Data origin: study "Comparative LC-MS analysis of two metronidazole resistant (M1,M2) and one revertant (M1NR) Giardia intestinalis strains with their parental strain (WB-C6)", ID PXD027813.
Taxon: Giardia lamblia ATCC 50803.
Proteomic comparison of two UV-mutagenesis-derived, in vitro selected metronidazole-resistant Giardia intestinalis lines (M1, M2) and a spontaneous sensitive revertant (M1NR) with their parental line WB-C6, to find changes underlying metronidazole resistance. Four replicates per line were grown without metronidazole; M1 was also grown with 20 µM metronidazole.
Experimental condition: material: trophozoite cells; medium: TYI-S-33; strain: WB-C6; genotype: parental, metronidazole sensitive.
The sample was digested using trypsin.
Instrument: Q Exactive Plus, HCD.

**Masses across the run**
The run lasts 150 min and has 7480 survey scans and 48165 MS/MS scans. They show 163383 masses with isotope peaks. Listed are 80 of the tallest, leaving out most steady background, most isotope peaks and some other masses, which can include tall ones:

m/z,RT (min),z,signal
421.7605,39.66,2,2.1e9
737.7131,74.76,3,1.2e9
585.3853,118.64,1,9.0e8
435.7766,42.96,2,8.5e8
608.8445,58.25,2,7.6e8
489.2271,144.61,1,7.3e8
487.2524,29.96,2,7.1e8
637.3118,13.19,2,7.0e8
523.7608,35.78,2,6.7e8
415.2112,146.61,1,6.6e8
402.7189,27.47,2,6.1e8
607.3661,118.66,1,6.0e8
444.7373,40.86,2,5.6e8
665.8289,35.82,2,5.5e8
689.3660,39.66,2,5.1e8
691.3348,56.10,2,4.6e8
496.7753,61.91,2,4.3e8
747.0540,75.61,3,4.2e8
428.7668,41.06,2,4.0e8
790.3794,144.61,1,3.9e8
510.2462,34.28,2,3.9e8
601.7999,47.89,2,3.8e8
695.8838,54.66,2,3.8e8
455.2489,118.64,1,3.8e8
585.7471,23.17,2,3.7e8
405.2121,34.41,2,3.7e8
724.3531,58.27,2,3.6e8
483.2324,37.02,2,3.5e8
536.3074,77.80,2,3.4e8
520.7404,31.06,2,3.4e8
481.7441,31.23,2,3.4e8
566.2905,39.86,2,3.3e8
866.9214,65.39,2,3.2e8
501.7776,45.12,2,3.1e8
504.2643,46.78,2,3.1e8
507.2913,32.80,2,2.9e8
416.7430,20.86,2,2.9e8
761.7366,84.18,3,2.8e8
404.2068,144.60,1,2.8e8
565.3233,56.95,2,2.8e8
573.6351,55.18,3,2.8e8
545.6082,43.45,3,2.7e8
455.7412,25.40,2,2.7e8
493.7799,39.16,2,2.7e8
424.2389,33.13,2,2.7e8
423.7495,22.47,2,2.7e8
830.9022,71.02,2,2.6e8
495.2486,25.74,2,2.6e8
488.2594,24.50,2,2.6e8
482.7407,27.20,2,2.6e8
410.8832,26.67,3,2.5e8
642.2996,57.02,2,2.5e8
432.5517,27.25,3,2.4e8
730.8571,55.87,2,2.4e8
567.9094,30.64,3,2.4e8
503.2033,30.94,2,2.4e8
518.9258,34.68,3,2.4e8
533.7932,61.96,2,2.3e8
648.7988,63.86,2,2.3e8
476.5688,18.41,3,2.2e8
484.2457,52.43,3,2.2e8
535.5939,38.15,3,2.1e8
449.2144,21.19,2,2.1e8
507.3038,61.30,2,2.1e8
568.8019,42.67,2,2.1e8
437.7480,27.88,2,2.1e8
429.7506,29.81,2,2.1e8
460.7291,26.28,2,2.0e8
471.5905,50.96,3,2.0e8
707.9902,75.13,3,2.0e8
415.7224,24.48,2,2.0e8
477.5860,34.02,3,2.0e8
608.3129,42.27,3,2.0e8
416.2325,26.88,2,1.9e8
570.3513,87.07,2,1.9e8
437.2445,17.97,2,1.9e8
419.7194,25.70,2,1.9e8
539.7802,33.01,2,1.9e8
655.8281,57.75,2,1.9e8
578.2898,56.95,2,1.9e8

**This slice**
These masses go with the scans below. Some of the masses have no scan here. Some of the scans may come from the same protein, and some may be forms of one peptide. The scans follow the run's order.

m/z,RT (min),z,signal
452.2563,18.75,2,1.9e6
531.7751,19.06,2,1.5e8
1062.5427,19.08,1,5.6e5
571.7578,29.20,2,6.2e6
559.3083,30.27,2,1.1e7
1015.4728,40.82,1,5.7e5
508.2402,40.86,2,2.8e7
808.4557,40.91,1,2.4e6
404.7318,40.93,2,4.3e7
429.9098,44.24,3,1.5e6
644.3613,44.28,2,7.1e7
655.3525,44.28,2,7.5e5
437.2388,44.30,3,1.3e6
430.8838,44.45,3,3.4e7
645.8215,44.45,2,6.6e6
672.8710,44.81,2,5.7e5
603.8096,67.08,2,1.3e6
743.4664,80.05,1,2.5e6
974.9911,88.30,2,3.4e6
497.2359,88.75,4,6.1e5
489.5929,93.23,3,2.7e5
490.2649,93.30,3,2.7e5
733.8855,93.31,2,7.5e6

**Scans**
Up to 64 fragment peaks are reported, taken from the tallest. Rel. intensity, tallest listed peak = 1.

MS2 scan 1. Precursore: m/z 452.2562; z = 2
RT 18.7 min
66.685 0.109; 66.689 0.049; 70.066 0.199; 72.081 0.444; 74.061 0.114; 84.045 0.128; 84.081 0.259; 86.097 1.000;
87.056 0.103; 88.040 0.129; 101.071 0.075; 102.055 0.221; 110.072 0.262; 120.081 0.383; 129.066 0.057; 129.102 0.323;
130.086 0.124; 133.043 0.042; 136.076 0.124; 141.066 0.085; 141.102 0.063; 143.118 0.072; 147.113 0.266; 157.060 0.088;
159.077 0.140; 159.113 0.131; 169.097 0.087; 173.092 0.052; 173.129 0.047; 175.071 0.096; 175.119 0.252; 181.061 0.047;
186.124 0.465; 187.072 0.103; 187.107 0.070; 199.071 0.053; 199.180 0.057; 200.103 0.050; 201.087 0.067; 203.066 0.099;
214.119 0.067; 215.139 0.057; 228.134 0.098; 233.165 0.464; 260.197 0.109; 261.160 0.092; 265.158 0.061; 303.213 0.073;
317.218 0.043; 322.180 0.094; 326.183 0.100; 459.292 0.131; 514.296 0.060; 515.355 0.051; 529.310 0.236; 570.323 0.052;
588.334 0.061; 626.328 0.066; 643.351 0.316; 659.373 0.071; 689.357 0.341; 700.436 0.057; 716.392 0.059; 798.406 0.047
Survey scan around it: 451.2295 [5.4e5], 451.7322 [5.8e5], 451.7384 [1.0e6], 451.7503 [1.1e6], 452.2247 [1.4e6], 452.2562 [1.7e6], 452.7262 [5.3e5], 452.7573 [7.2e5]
Fragment matches: 70.066 immonium P, 84.045 immonium E-H2O, 84.081 immonium K-NH3, 86.097 immonium L/I, 87.056 immonium N, 102.055 immonium E, 120.081 immonium F, 175.119 y1, 233.165 a2, 261.160 b2, 265.158 y4^2, 303.213 y2, 322.180 y5^2, 529.310 y4, 626.328 y5-NH3, 643.351 y5
Match: FINPEKR (favoured)
Source protein: Uncharacterized protein (GL50803_009861, A8BL74), if the peptide is right

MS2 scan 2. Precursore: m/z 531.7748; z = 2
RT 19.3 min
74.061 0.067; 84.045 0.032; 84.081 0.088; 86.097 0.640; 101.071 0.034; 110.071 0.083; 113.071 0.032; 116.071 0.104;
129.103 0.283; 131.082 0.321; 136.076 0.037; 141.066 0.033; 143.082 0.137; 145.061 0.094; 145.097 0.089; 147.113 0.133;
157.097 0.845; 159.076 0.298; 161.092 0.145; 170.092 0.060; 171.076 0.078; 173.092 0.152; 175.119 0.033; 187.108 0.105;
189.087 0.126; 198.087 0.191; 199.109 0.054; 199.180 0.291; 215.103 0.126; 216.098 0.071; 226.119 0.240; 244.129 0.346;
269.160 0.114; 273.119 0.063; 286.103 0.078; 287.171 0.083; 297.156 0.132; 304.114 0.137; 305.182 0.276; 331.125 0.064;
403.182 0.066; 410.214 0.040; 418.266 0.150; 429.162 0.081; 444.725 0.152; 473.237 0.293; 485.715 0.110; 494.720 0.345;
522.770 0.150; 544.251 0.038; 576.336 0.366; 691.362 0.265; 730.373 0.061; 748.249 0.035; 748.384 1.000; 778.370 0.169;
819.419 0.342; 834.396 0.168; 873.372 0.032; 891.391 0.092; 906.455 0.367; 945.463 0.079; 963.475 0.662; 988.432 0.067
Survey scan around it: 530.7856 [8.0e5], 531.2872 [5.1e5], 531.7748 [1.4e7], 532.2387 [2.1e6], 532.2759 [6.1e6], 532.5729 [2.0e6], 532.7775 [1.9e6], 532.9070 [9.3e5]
Fragment matches: 74.061 immonium T, 84.081 immonium K-NH3, 86.097 immonium L/I, 129.103 a2, 131.082 internal-SA-CO, 141.066 internal-SA-H2O, 145.061 internal-GS, 147.113 y1, 157.097 b2, 159.076 internal-SA, 198.087 internal-GSA-H2O, 216.098 internal-GSA, 226.119 b3-H2O, 244.129 b3, 273.119 internal-GSAG, 287.171 y3-H2O, 297.156 b4-H2O, 305.182 y3, 331.125 internal-SAGD, 410.214 y9^2, 418.266 y4, 444.725 y10-H2O^2, 473.237 y11-H2O^2, 522.770 precursor-H2O^2, 576.336 y6, 691.362 y7, 730.373 y8-H2O, 748.384 y8, 819.419 y9, 906.455 y10, 945.463 y11-H2O, 963.475 y11
Match: VGSAGDGTLGTK (secure)
Source protein: Uncharacterized protein (GL50803_009861, A8BL74)

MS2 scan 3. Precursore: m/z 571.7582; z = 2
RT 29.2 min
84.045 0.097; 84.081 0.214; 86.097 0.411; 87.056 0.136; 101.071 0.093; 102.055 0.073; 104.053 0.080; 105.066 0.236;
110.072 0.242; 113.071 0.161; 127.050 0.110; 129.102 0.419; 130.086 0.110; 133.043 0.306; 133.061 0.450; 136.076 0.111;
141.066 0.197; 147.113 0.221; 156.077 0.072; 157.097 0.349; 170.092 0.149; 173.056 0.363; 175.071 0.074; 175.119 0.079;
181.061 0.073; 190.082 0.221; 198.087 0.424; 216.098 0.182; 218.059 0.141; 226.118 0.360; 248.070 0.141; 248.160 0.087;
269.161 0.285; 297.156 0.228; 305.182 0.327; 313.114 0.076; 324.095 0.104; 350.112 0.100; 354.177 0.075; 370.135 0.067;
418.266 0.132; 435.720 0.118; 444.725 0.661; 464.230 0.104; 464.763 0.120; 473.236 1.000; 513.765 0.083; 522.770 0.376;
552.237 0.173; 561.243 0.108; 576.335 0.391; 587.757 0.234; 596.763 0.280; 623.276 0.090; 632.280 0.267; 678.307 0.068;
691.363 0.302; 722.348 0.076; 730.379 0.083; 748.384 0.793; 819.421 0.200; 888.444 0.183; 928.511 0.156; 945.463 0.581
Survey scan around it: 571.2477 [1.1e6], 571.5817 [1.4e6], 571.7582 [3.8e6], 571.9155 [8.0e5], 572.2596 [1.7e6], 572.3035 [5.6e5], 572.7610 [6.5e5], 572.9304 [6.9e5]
Compared with scan 2, this peptide measures about 79.97 Da heavier. Recurring here: scan 2's b2, y1, y3, y4, y6, y7, y8 and y9. Shifted by that mass: scan 2's b3 to 324.095.
Fragment matches: 84.081 immonium K-NH3, 86.097 immonium L/I, 129.102 a2, 130.086 y1-NH3, 147.113 y1, 157.097 b2, 173.056 internal-GD, 226.118 b3-H3PO4, 248.160 y2, 297.156 b4-H3PO4, 305.182 y3, 324.095 b3, 354.177 b5-H3PO4, 418.266 y4, 444.725 y10-H3PO4^2, 473.236 y11-H3PO4^2, 522.770 precursor-H3PO4^2, 576.335 y6, 691.363 y7, 730.379 y8-H2O, 748.384 y8, 819.421 y9, 888.444 y10-H3PO4, 945.463 y11-H3PO4
Match: VGS[Phospho]AGDGTLGTK (secure)
Source protein: Uncharacterized protein (GL50803_009861, A8BL74)

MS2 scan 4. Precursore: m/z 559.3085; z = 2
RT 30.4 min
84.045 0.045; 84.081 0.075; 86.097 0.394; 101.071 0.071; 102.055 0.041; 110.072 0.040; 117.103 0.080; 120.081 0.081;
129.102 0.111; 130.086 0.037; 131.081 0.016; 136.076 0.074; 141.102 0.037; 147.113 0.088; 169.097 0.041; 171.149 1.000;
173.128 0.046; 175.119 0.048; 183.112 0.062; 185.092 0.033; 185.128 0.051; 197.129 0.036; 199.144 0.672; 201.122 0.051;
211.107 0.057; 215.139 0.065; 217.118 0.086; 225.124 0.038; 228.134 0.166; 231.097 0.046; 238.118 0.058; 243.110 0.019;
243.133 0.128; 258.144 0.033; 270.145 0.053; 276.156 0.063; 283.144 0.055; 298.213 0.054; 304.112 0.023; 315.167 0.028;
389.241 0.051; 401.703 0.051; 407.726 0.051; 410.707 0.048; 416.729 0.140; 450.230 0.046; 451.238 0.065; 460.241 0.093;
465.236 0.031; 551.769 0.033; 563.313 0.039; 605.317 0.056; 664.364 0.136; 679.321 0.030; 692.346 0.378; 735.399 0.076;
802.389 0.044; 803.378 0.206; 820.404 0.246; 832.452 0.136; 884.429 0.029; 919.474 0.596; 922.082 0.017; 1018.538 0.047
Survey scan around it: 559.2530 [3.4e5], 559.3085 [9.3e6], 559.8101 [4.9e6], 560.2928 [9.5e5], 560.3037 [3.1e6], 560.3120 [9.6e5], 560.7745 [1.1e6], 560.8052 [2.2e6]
Fragment matches: 84.045 immonium E-H2O, 84.081 immonium K-NH3, 86.097 immonium L/I, 101.071 immonium Q, 102.055 immonium E, 129.102 y1-H2O, 130.086 y1-NH3, 147.113 y1, 171.149 a2, 199.144 b2, 215.139 internal-EI-CO, 225.124 internal-EI-H2O, 228.134 internal-VQ, 243.133 internal-EI, 258.144 y2-H2O, 276.156 y2, 298.213 b3, 304.112 internal-SSE, 315.167 internal-VQS, 389.241 y3, 401.703 y7-H2O^2, 410.707 y7^2, 451.238 y8-H2O^2, 460.241 y8^2, 605.317 y5, 692.346 y6, 802.389 y7-H2O, 803.378 y7-NH3, 820.404 y7, 919.474 y8, 1018.538 y9
Match: VVVQSSEIEK (secure)
Source protein: Uncharacterized protein (GL50803_009861, A8BL74)

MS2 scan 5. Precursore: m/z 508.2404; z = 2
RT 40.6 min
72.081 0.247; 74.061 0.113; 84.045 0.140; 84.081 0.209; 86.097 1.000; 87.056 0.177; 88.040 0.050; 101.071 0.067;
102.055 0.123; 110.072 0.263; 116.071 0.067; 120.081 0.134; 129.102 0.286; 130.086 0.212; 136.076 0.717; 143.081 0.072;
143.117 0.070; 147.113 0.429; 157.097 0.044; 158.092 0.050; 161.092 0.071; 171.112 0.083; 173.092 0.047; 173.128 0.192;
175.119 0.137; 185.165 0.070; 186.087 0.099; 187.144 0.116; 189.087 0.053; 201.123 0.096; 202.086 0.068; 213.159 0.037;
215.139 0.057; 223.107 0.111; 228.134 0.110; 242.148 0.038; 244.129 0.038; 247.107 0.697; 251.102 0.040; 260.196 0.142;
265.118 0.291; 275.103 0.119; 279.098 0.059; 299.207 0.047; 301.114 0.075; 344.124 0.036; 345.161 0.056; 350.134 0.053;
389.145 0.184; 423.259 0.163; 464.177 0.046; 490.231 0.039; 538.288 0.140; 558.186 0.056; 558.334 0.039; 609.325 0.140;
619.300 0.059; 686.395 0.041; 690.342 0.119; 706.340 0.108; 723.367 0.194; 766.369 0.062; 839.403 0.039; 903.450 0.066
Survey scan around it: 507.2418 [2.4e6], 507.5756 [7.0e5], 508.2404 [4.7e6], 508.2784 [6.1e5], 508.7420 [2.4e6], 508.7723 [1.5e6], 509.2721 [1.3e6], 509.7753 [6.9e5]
Fragment matches: 84.045 immonium E-H2O, 84.081 immonium K-NH3, 86.097 immonium L/I, 87.056 immonium N, 88.040 immonium D, 102.055 a1, 129.102 y1-H2O, 130.086 y1-NH3, 136.076 immonium Y, 147.113 y1, 158.092 internal-NA-CO, 186.087 internal-NA, 251.102 internal-DY-CO, 260.196 y2, 265.118 a2, 275.103 b2-H2O, 279.098 internal-DY, 301.114 internal-NAD, 350.134 internal-ADY, 389.145 b3-H2O, 423.259 y3, 464.177 internal-YNAD, 538.288 y4, 609.325 y5, 706.340 y6-NH3, 723.367 y6
Match: EYNADYLK (secure)
Source protein: Uncharacterized protein (GL50803_009861, A8BL74)

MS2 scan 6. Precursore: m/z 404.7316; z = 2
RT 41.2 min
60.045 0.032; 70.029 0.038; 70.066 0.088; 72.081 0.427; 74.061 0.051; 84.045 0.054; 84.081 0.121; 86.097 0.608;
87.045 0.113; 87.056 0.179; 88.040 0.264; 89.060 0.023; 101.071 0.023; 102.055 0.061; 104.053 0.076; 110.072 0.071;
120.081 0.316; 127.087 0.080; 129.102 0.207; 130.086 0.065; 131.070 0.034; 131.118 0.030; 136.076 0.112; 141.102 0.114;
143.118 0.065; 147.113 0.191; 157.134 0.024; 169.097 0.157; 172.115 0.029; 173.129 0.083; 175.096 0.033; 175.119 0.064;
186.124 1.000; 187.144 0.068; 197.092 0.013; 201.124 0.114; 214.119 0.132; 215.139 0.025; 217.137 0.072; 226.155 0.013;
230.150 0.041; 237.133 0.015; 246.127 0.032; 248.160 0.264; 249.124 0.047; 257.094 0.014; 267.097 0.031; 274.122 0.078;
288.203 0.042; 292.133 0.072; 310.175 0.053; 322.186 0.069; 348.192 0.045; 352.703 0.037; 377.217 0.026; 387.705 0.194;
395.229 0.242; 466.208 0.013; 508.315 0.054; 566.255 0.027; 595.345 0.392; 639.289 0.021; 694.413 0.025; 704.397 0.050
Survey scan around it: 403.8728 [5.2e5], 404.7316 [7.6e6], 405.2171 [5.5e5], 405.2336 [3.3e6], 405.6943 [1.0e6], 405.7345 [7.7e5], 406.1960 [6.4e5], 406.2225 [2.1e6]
Fragment matches: 60.045 immonium S, 72.081 immonium V, 74.061 immonium T, 84.081 immonium K-NH3, 86.097 immonium L/I, 87.056 a1, 120.081 immonium F, 129.102 y1-H2O, 130.086 y1-NH3, 147.113 y1, 173.129 internal-SI-CO, 186.124 a2, 197.092 b2-NH3, 201.124 internal-SI, 214.119 b2, 230.150 y2-H2O, 248.160 y2, 249.124 internal-FT, 348.192 internal-SIF, 377.217 y3-H2O, 395.229 y3, 508.315 y4, 595.345 y5, 694.413 y6
Match: NVSIFTK (secure)
Source protein: Uncharacterized protein (GL50803_009861, A8BL74)

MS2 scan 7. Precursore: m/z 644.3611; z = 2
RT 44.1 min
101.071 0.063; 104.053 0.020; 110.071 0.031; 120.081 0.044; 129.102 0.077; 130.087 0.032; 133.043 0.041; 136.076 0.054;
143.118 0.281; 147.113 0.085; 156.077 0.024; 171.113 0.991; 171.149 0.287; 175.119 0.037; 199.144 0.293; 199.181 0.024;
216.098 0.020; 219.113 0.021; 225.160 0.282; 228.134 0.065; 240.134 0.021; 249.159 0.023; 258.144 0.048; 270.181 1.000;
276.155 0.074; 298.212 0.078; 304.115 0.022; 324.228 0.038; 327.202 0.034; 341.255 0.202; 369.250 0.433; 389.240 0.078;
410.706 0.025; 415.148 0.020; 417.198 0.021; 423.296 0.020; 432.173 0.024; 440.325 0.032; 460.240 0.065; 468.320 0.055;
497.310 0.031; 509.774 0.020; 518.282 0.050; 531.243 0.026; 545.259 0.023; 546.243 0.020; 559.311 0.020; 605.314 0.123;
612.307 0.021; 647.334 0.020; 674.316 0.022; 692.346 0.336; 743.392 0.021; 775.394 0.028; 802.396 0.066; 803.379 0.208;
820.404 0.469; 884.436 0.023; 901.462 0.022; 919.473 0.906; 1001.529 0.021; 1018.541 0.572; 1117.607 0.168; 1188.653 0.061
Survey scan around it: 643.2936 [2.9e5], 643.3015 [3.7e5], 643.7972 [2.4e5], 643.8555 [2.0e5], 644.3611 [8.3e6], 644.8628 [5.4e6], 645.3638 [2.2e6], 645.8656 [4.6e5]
Relative to scan 4, this peptide measures about 170.11 Da heavier. Shared peaks include scan 4's y3, y5, y6, y7, y7^2, y8, y8^2 and y9. Shifted by that mass: that scan's b2 to 369.250 (b4 here), b3 to 468.320 (b5 here).
Fragment matches: 101.071 immonium Q, 129.102 y1-H2O, 130.087 y1-NH3, 143.118 a2, 147.113 y1, 171.113 b2, 171.149 internal-VV-CO, 199.144 internal-VV, 216.098 internal-QS, 228.134 internal-VQ, 258.144 y2-H2O, 270.181 b3, 276.155 y2, 298.212 internal-VVV, 304.115 internal-SSE, 327.202 internal-VVQ, 341.255 a4, 369.250 b4, 389.240 y3, 410.706 y7^2, 417.198 internal-SSEI, 432.173 internal-QSSE, 440.325 a5, 460.240 y8^2, 468.320 b5, 509.774 y9^2, 518.282 y4, 559.311 y10^2, 605.314 y5, 692.346 y6, 802.396 y7-H2O, 803.379 y7-NH3, 820.404 y7, 901.462 y8-H2O, 919.473 y8, 1018.541 y9, 1117.607 y10, 1188.653 y11
Match: VAVVVQSSEIEK (secure)
Source protein: Uncharacterized protein (GL50803_009861, A8BL74)

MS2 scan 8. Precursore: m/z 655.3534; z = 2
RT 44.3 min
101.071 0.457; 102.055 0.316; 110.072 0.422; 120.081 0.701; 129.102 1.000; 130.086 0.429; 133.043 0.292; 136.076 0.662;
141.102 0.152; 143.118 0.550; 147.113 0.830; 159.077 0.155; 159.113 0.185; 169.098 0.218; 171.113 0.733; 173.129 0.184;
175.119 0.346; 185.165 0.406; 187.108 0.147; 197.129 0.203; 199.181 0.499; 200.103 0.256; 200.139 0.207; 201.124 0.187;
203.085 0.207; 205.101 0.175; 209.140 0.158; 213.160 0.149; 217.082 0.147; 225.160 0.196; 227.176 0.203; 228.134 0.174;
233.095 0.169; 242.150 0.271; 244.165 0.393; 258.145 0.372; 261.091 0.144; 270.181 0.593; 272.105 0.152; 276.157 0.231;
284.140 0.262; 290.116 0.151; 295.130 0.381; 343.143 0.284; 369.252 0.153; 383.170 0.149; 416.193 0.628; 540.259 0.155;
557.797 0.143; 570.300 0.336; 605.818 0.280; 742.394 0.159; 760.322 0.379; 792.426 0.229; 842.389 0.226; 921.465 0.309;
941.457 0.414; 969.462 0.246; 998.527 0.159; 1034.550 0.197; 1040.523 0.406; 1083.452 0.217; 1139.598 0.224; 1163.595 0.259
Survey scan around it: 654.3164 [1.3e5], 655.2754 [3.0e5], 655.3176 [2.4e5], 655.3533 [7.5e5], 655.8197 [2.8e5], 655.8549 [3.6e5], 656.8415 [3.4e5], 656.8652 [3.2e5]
Relative to scan 7, the neutral mass is about 21.98 Da heavier. Recurring here: scan 7's b2, b3, b4, y1 and y2. Moved by the same mass: scan 7's y4 to 540.259, y7 to 842.389, y8 to 941.457, y9 to 1040.523, y10 to 1139.598.
Fragment matches: 101.071 immonium Q, 102.055 immonium E, 129.102 y1-H2O, 130.086 y1-NH3, 143.118 a2, 147.113 y1, 171.113 b2, 258.145 y2-H2O, 270.181 b3, 276.157 y2, 369.252 b4, 540.259 y4, 570.300 y10^2, 605.818 y11^2, 842.389 y7, 921.465 b9, 941.457 y8, 1034.550 b10, 1040.523 y9, 1139.598 y10, 1163.595 b11
Match: VAVVVQSSEIEK with a sodium ion in place of a proton (+21.982 Da); the site is not settled (probable)
Source protein: Uncharacterized protein (GL50803_009861, A8BL74)

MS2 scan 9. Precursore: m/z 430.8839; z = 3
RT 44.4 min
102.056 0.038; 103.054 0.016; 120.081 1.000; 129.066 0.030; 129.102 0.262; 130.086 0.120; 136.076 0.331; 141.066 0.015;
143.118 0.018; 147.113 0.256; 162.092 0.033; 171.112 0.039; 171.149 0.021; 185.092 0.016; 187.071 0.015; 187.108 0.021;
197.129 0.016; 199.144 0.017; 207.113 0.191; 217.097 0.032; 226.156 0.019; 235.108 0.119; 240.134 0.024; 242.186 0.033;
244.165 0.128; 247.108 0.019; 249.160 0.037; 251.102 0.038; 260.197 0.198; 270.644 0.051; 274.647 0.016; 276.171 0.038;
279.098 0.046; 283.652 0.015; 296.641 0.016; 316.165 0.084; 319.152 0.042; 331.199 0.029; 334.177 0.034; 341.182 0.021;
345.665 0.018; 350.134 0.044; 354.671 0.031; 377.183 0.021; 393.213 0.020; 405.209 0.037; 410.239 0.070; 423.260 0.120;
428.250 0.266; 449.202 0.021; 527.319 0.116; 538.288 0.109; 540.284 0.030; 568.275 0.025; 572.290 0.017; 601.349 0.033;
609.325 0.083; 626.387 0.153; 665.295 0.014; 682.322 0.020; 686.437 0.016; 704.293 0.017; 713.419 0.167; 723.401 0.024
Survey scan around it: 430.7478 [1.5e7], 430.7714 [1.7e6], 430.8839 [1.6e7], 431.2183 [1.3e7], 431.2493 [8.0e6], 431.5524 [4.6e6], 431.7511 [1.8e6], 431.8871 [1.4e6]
Against scan 5, the neutral mass is about 275.16 Da heavier. The peaks in common include scan 5's y1, y2, y3, y4 and y5.
Fragment matches: 102.056 immonium E, 120.081 immonium F, 129.102 y1-H2O, 130.086 y1-NH3, 136.076 immonium Y, 147.113 y1, 187.071 internal-AD, 242.186 y2-H2O, 251.102 internal-DY-CO, 260.197 y2, 276.171 b2, 279.098 internal-DY, 350.134 internal-ADY, 377.183 b6^2, 405.209 b3, 423.260 y3, 538.288 y4, 540.284 a4, 568.275 b4, 572.290 y9^2, 609.325 y5, 665.295 b5-NH3, 682.322 b5
Match: FKEYNADYLK (secure)
Source protein: Uncharacterized protein (GL50803_009861, A8BL74)

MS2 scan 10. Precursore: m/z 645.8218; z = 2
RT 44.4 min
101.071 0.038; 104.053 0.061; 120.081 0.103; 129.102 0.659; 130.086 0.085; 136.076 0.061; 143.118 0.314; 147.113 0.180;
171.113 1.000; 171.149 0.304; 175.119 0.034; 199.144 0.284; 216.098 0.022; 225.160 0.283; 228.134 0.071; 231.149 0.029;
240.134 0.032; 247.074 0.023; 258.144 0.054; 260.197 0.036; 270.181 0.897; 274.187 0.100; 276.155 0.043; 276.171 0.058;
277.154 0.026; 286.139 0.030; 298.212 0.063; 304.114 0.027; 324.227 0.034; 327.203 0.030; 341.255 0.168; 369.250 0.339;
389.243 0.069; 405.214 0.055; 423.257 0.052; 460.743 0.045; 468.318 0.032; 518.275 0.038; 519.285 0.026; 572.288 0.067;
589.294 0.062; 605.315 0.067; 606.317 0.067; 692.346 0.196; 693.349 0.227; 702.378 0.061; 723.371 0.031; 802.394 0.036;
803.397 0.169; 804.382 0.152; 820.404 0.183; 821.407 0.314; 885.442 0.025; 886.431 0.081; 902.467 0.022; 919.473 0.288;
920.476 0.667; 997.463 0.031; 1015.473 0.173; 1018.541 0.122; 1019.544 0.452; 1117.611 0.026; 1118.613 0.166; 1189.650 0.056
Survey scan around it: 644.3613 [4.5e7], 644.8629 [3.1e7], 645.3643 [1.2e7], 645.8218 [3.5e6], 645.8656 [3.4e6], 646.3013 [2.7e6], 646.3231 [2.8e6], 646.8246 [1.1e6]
The same neutral mass as scan 9, at another charge and at about the same time. Recurring here: that scan's b2, b3, y1, y2, y3 and y9^2.
Fragment matches: 120.081 immonium F, 129.102 y1-H2O, 130.086 y1-NH3, 136.076 immonium Y, 147.113 y1, 260.197 y2, 276.171 b2, 405.214 b3, 423.257 y3, 572.288 y9^2, 723.371 y6, 886.431 y7, 997.463 y8-H2O, 1015.473 y8
Match: FKEYNADYLK (probable)
Source protein: Uncharacterized protein (GL50803_009861, A8BL74)
Looks chimeric with: VAVVVQSSEIEK (2+, m/z 644.36): 171.113 b2, 270.181 b3, 276.155 y2, 369.250 b4, 468.318 b5, 605.315 y5, 692.346 y6, 820.404 y7, 919.473 y8, 1018.541 y9, 1117.611 y10

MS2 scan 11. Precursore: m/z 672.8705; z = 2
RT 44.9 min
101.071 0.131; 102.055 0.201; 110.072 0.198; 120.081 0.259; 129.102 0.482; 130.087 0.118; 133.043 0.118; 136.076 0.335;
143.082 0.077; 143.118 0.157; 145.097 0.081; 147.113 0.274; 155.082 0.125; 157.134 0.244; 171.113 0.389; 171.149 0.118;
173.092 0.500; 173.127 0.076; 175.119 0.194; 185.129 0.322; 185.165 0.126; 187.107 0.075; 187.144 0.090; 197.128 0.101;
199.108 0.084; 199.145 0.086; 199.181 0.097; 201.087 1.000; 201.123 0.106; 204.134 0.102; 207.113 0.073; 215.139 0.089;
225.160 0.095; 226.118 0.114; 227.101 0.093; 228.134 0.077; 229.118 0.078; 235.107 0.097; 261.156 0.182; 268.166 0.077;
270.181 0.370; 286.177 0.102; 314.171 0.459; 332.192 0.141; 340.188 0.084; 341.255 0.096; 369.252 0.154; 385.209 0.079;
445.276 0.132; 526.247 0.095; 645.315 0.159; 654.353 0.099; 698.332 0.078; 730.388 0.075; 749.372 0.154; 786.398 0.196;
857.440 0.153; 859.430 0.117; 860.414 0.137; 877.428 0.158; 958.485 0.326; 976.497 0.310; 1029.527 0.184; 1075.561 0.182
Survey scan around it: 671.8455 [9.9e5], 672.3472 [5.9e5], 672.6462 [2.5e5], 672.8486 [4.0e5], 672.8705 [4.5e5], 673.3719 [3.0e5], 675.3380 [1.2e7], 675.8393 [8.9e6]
Fragment matches: 101.071 immonium Q, 102.055 immonium E, 129.102 y1-H2O, 130.087 y1-NH3, 143.118 a2, 147.113 y1, 171.113 b2, 270.181 b3, 341.255 a4, 369.252 b4, 645.315 y5-NH3, 749.372 y6, 877.428 y7, 958.485 y8-H2O, 976.497 y8, 1075.561 y9
Match: VAVVVQSSEIE[Carbamidomethyl]K (uncertain); else VAVVVQSSE[Carbamidomethyl]IEK (outside chance)
The site of the modification is ambiguous.
Source protein: Uncharacterized protein (GL50803_009861, A8BL74), if the peptide is right

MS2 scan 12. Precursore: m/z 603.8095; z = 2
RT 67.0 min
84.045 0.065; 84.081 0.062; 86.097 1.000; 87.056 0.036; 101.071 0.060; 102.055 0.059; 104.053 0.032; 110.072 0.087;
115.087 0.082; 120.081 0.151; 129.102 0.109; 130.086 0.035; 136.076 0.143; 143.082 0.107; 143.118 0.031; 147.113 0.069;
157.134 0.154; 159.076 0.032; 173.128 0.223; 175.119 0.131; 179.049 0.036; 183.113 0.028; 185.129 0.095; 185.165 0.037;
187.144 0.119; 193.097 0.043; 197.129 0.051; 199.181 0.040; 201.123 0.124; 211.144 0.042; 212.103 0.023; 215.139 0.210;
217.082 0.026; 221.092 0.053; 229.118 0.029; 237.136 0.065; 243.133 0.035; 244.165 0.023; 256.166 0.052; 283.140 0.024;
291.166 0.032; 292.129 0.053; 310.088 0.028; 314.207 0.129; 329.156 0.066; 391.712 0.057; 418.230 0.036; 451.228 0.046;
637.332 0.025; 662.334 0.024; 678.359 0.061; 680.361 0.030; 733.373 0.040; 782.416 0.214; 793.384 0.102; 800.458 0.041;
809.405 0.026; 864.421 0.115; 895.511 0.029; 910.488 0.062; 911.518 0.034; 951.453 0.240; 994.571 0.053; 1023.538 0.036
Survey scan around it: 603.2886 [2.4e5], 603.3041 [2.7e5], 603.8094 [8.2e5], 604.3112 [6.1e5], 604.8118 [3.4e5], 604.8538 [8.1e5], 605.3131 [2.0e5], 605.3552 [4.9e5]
Fragment matches: 84.045 immonium E-H2O, 86.097 immonium L/I, 87.056 immonium N, 102.055 immonium E, 115.087 a2, 120.081 immonium F, 143.082 b2, 175.119 y1, 256.166 b3, 451.228 y3, 678.359 y5, 793.384 y6, 864.421 y7, 951.453 y8
Match: AALSADNLFER (secure)
Source protein: Uncharacterized protein (GL50803_009861, A8BL74)

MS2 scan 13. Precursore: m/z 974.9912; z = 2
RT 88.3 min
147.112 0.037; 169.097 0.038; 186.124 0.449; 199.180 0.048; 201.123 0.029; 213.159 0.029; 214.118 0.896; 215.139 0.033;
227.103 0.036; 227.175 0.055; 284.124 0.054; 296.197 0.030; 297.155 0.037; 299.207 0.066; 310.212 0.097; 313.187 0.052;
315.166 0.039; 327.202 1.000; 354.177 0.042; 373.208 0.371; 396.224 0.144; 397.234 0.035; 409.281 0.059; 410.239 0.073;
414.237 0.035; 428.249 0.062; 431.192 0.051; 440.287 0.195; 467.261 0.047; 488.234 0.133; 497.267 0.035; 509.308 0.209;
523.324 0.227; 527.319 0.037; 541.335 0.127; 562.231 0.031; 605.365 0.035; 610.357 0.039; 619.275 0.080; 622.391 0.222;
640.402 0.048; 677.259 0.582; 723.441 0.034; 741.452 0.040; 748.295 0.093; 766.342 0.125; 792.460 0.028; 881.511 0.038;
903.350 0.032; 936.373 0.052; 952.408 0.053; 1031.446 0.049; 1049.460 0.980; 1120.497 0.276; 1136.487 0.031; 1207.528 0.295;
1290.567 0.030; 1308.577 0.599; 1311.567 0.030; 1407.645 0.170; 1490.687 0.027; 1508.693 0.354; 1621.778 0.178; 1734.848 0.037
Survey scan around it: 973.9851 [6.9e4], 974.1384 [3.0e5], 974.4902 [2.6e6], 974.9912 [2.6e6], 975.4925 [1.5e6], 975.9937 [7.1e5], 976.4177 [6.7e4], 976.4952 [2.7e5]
Fragment matches: 147.112 y1, 169.097 internal-AP, 186.124 a2, 199.180 internal-II-CO, 201.123 internal-TV, 213.159 internal-VI, 214.118 b2, 215.139 internal-IT, 227.103 internal-PE, 227.175 internal-II, 284.124 internal-PGE, 299.207 a3, 327.202 b3, 373.208 y3, 431.192 internal-PGEF, 440.287 b4, 488.234 y4, 523.324 b5-H2O, 541.335 b5, 562.231 internal-PGEFM, 619.275 y5, 622.391 b6-H2O, 640.402 b6, 677.259 internal-PGEFMD, 723.441 b7-H2O, 741.452 b7, 766.342 y6, 881.511 b9-H2O, 952.408 y8, 1031.446 y9-H2O, 1049.460 y9, 1120.497 y10, 1207.528 y11, 1290.567 y12-H2O, 1308.577 y12, 1407.645 y13, 1490.687 y14-H2O, 1508.693 y14, 1621.778 y15, 1734.848 y16
Match: NVIITVTSAPGEFMDPEK selected as M+1 (secure)
Source protein: Uncharacterized protein (GL50803_009861, A8BL74)

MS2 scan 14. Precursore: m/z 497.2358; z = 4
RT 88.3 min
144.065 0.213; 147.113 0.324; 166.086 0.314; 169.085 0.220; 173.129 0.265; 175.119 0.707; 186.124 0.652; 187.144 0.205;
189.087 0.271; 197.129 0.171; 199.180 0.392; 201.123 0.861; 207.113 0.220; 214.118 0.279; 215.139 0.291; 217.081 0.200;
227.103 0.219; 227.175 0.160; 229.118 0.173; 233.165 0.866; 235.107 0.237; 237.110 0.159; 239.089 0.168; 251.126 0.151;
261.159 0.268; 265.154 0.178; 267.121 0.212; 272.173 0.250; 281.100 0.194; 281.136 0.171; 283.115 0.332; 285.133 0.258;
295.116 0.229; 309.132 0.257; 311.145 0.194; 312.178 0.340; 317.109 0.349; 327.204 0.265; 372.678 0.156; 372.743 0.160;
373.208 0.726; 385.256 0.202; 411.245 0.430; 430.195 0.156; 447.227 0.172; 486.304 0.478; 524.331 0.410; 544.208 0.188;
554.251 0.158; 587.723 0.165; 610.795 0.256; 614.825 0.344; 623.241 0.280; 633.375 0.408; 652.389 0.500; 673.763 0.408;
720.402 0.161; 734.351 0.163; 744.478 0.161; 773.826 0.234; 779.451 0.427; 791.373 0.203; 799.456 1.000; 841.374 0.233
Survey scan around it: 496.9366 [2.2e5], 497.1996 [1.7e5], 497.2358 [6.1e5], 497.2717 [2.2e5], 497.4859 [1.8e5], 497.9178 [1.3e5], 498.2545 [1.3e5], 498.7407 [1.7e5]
Fragment matches: 147.113 y1, 186.124 a2, 214.118 b2, 327.204 b3, 373.208 y3, 544.208 y9^2, 623.241 y11^2, 673.763 y12^2, 773.826 y14^2
Match: NVIITVTSAPGEFMDPEK and a calcium ion in place of two protons (+37.947 Da), position not fixed by the fragments (uncertain)
Source protein: Uncharacterized protein (GL50803_009861, A8BL74), if the peptide is right

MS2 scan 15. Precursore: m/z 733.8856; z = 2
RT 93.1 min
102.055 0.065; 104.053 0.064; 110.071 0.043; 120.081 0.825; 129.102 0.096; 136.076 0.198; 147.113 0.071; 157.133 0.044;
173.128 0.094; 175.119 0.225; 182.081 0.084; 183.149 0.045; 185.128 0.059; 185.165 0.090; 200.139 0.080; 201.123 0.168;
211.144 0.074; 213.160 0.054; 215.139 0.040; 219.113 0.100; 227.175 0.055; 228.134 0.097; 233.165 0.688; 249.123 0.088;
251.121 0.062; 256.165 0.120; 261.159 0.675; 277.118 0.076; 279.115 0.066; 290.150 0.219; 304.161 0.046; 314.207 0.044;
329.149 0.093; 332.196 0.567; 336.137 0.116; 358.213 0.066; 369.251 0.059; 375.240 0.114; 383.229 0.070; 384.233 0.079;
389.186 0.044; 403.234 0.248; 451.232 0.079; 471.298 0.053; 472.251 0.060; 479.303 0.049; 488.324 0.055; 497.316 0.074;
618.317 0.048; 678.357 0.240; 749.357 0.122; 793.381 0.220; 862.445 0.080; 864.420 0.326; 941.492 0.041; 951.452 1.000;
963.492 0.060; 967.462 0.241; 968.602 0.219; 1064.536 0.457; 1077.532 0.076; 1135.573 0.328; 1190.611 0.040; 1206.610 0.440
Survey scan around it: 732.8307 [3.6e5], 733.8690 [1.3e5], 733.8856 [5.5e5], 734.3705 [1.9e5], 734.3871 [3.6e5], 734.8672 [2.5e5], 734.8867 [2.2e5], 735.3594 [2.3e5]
Against scan 12, this peptide measures about 260.15 Da heavier. The peaks in common include that scan's y1, y3, y5, y6, y7 and y8. Moved by the same mass: that scan's b2 to 403.234 (b4 here).
Fragment matches: 102.055 immonium E, 120.081 immonium F, 157.133 internal-AL-CO, 173.128 internal-LS-CO, 175.119 y1, 185.128 internal-AL, 200.139 internal-NL-CO, 201.123 internal-LS, 219.113 internal-FA, 228.134 internal-NL, 233.165 a2, 249.123 internal-FE-CO, 256.165 internal-AAL, 261.159 b2, 277.118 internal-FE, 290.150 internal-FAA, 304.161 y2, 332.196 b3, 375.240 a4, 403.234 b4, 451.232 y3, 678.357 y5, 793.381 y6, 864.420 y7, 951.452 y8, 1064.536 y9, 1135.573 y10, 1206.610 y11
Match: LFAALSADNLFER (secure)
Source protein: Uncharacterized protein (GL50803_009861, A8BL74)

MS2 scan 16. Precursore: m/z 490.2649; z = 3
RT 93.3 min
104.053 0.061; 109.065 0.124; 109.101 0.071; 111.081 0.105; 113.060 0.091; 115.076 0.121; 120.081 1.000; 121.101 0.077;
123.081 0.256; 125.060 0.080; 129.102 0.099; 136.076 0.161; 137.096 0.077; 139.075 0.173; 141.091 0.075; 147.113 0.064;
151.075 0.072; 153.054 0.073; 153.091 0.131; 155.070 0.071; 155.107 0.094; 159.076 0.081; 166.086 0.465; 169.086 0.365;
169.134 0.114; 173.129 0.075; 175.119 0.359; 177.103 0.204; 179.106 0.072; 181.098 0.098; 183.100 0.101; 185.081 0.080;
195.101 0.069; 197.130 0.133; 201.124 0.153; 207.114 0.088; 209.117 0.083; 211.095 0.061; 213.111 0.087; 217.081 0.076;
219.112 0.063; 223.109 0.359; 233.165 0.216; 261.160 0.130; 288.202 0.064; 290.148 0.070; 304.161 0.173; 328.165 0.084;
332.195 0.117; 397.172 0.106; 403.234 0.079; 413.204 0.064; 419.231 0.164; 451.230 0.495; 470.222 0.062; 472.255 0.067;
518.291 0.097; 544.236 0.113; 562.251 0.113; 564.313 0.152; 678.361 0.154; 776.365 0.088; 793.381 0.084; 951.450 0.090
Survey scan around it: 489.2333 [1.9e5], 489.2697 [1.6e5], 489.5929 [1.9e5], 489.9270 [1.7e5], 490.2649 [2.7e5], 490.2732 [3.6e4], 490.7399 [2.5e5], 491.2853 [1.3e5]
Fragment matches: 120.081 immonium F, 175.119 y1, 233.165 a2, 261.160 b2, 290.148 internal-FAA, 304.161 y2, 332.195 b3, 403.234 b4, 451.230 y3, 564.313 y4, 678.361 y5, 776.365 y6-NH3, 793.381 y6, 951.450 y8
Match: LFAALSADNLFER selected as M+2 (probable)
Source protein: Uncharacterized protein (GL50803_009861, A8BL74)

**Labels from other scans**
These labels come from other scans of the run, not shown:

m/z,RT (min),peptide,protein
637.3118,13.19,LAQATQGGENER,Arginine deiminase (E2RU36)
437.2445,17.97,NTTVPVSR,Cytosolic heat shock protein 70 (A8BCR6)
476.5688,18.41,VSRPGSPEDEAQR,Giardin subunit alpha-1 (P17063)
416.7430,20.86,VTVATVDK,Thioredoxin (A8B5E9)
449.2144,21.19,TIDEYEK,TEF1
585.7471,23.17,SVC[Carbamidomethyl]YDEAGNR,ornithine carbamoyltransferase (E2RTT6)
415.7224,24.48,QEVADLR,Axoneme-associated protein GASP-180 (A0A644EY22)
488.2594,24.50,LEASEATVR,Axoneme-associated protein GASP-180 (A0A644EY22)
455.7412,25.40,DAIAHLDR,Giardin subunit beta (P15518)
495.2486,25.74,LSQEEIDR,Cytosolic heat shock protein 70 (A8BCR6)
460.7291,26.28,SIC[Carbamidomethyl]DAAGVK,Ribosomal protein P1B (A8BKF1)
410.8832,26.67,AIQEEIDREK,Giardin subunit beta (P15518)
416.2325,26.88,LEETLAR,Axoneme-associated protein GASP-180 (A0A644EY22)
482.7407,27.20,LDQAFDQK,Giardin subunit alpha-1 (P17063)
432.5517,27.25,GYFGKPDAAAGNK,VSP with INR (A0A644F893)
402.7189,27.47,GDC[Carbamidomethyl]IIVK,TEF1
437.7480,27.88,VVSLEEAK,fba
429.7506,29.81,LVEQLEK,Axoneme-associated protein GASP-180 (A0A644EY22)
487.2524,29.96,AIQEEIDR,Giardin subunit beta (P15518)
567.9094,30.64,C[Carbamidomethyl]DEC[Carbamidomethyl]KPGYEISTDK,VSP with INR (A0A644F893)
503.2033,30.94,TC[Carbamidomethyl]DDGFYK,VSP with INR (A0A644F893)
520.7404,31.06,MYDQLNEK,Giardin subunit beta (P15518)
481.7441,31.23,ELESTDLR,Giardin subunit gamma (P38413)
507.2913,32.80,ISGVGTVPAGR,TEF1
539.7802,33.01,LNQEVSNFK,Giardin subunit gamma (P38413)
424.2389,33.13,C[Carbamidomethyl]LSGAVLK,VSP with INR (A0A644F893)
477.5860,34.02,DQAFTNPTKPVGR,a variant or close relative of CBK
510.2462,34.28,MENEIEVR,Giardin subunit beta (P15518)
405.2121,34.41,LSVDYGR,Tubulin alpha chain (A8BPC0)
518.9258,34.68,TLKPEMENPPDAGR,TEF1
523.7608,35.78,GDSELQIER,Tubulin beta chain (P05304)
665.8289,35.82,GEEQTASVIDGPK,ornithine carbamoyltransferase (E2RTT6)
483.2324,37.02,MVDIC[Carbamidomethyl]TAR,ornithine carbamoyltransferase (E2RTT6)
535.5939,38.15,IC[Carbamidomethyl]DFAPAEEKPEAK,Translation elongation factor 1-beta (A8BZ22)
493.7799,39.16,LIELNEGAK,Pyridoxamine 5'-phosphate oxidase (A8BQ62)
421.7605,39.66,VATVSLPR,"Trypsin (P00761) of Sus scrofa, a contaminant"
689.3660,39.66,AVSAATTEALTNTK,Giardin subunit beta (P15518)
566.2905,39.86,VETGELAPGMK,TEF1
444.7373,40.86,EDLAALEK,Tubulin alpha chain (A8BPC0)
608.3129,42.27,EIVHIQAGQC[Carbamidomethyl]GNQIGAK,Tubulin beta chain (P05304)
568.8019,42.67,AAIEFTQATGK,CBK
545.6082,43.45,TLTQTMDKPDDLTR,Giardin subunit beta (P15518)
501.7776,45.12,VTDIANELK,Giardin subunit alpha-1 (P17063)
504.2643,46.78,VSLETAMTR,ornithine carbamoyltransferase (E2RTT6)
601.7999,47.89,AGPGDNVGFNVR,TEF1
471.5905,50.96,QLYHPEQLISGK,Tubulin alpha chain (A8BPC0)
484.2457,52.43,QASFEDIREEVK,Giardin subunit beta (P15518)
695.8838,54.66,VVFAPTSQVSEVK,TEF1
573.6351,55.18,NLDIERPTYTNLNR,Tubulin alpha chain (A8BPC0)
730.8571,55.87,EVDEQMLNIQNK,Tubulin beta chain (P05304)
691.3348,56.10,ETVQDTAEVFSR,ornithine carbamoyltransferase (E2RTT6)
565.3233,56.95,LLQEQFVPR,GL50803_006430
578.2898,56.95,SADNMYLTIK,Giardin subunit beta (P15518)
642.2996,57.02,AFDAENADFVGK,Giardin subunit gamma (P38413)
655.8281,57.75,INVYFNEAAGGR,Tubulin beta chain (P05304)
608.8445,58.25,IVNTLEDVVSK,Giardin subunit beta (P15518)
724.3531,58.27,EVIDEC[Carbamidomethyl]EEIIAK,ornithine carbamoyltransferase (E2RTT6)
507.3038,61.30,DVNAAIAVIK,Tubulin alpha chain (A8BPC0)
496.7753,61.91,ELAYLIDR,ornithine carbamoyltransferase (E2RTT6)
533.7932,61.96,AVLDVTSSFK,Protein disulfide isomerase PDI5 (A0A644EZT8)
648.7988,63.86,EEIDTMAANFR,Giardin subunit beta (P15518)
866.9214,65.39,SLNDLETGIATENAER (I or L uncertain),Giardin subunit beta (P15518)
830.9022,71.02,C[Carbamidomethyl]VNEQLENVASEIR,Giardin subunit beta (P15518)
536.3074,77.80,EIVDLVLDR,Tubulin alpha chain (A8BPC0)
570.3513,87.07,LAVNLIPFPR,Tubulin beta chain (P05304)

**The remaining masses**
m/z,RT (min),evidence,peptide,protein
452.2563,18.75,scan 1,FINPEKR (uncertain),"Uncharacterized protein (A8BL74), if the peptide is right"
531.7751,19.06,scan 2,VGSAGDGTLGTK,Uncharacterized protein (A8BL74)
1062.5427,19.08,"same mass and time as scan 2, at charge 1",VGSAGDGTLGTK,Uncharacterized protein (A8BL74)
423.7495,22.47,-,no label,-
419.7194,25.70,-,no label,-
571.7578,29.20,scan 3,VGS[Phospho]AGDGTLGTK,Uncharacterized protein (A8BL74)
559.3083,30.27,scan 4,VVVQSSEIEK,Uncharacterized protein (A8BL74)
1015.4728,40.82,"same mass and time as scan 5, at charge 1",EYNADYLK,Uncharacterized protein (A8BL74)
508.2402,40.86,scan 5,EYNADYLK,Uncharacterized protein (A8BL74)
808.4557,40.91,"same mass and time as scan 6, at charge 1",NVSIFTK,Uncharacterized protein (A8BL74)
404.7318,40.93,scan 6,NVSIFTK,Uncharacterized protein (A8BL74)
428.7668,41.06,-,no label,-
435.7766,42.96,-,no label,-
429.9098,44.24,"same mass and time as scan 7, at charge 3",VAVVVQSSEIEK,Uncharacterized protein (A8BL74)
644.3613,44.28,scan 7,VAVVVQSSEIEK,Uncharacterized protein (A8BL74)
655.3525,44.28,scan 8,VAVVVQSSEIEK with a sodium ion in place of a proton (+21.982 Da) (unlocalised),Uncharacterized protein (A8BL74)
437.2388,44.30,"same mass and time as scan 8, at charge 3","VAVVVQSSEIEK and a sodium ion in place of a proton (+21.982 Da), position not fixed by the fragments",Uncharacterized protein (A8BL74)
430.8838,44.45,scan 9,FKEYNADYLK,Uncharacterized protein (A8BL74)
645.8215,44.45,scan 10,FKEYNADYLK,Uncharacterized protein (A8BL74)
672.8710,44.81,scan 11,VAVVVQSSEIE[Carbamidomethyl]K (only a guess),"Uncharacterized protein (A8BL74), if the peptide is right"
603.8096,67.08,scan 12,AALSADNLFER,Uncharacterized protein (A8BL74)
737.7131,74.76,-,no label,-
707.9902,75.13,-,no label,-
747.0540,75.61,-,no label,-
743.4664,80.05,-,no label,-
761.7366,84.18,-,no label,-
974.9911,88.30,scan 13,NVIITVTSAPGEFMDPEK selected as M+1,Uncharacterized protein (A8BL74)
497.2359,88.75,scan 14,"NVIITVTSAPGEFMDPEK plus a calcium ion in place of two protons (+37.947 Da), site not determined (only a guess)","Uncharacterized protein (A8BL74), if the peptide is right"
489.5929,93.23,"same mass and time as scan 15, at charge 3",LFAALSADNLFER,Uncharacterized protein (A8BL74)
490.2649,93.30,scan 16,LFAALSADNLFER selected as M+2,Uncharacterized protein (A8BL74)
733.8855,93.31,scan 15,LFAALSADNLFER,Uncharacterized protein (A8BL74)
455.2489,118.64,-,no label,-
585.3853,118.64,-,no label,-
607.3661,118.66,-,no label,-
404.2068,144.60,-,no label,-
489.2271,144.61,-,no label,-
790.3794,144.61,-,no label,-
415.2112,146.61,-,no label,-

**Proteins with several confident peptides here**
- Scans 2, 3, 4, 5, 6, 7, 8, 9, 10, 12, 13, 15 and 16: 9 peptides of Uncharacterized protein (GL50803_009861, A8BL74). These scans cover residues 82-98, 102-119, 191-215 and 238-249 of its 385 residues. Scans 1, 11 and 14 may belong here too.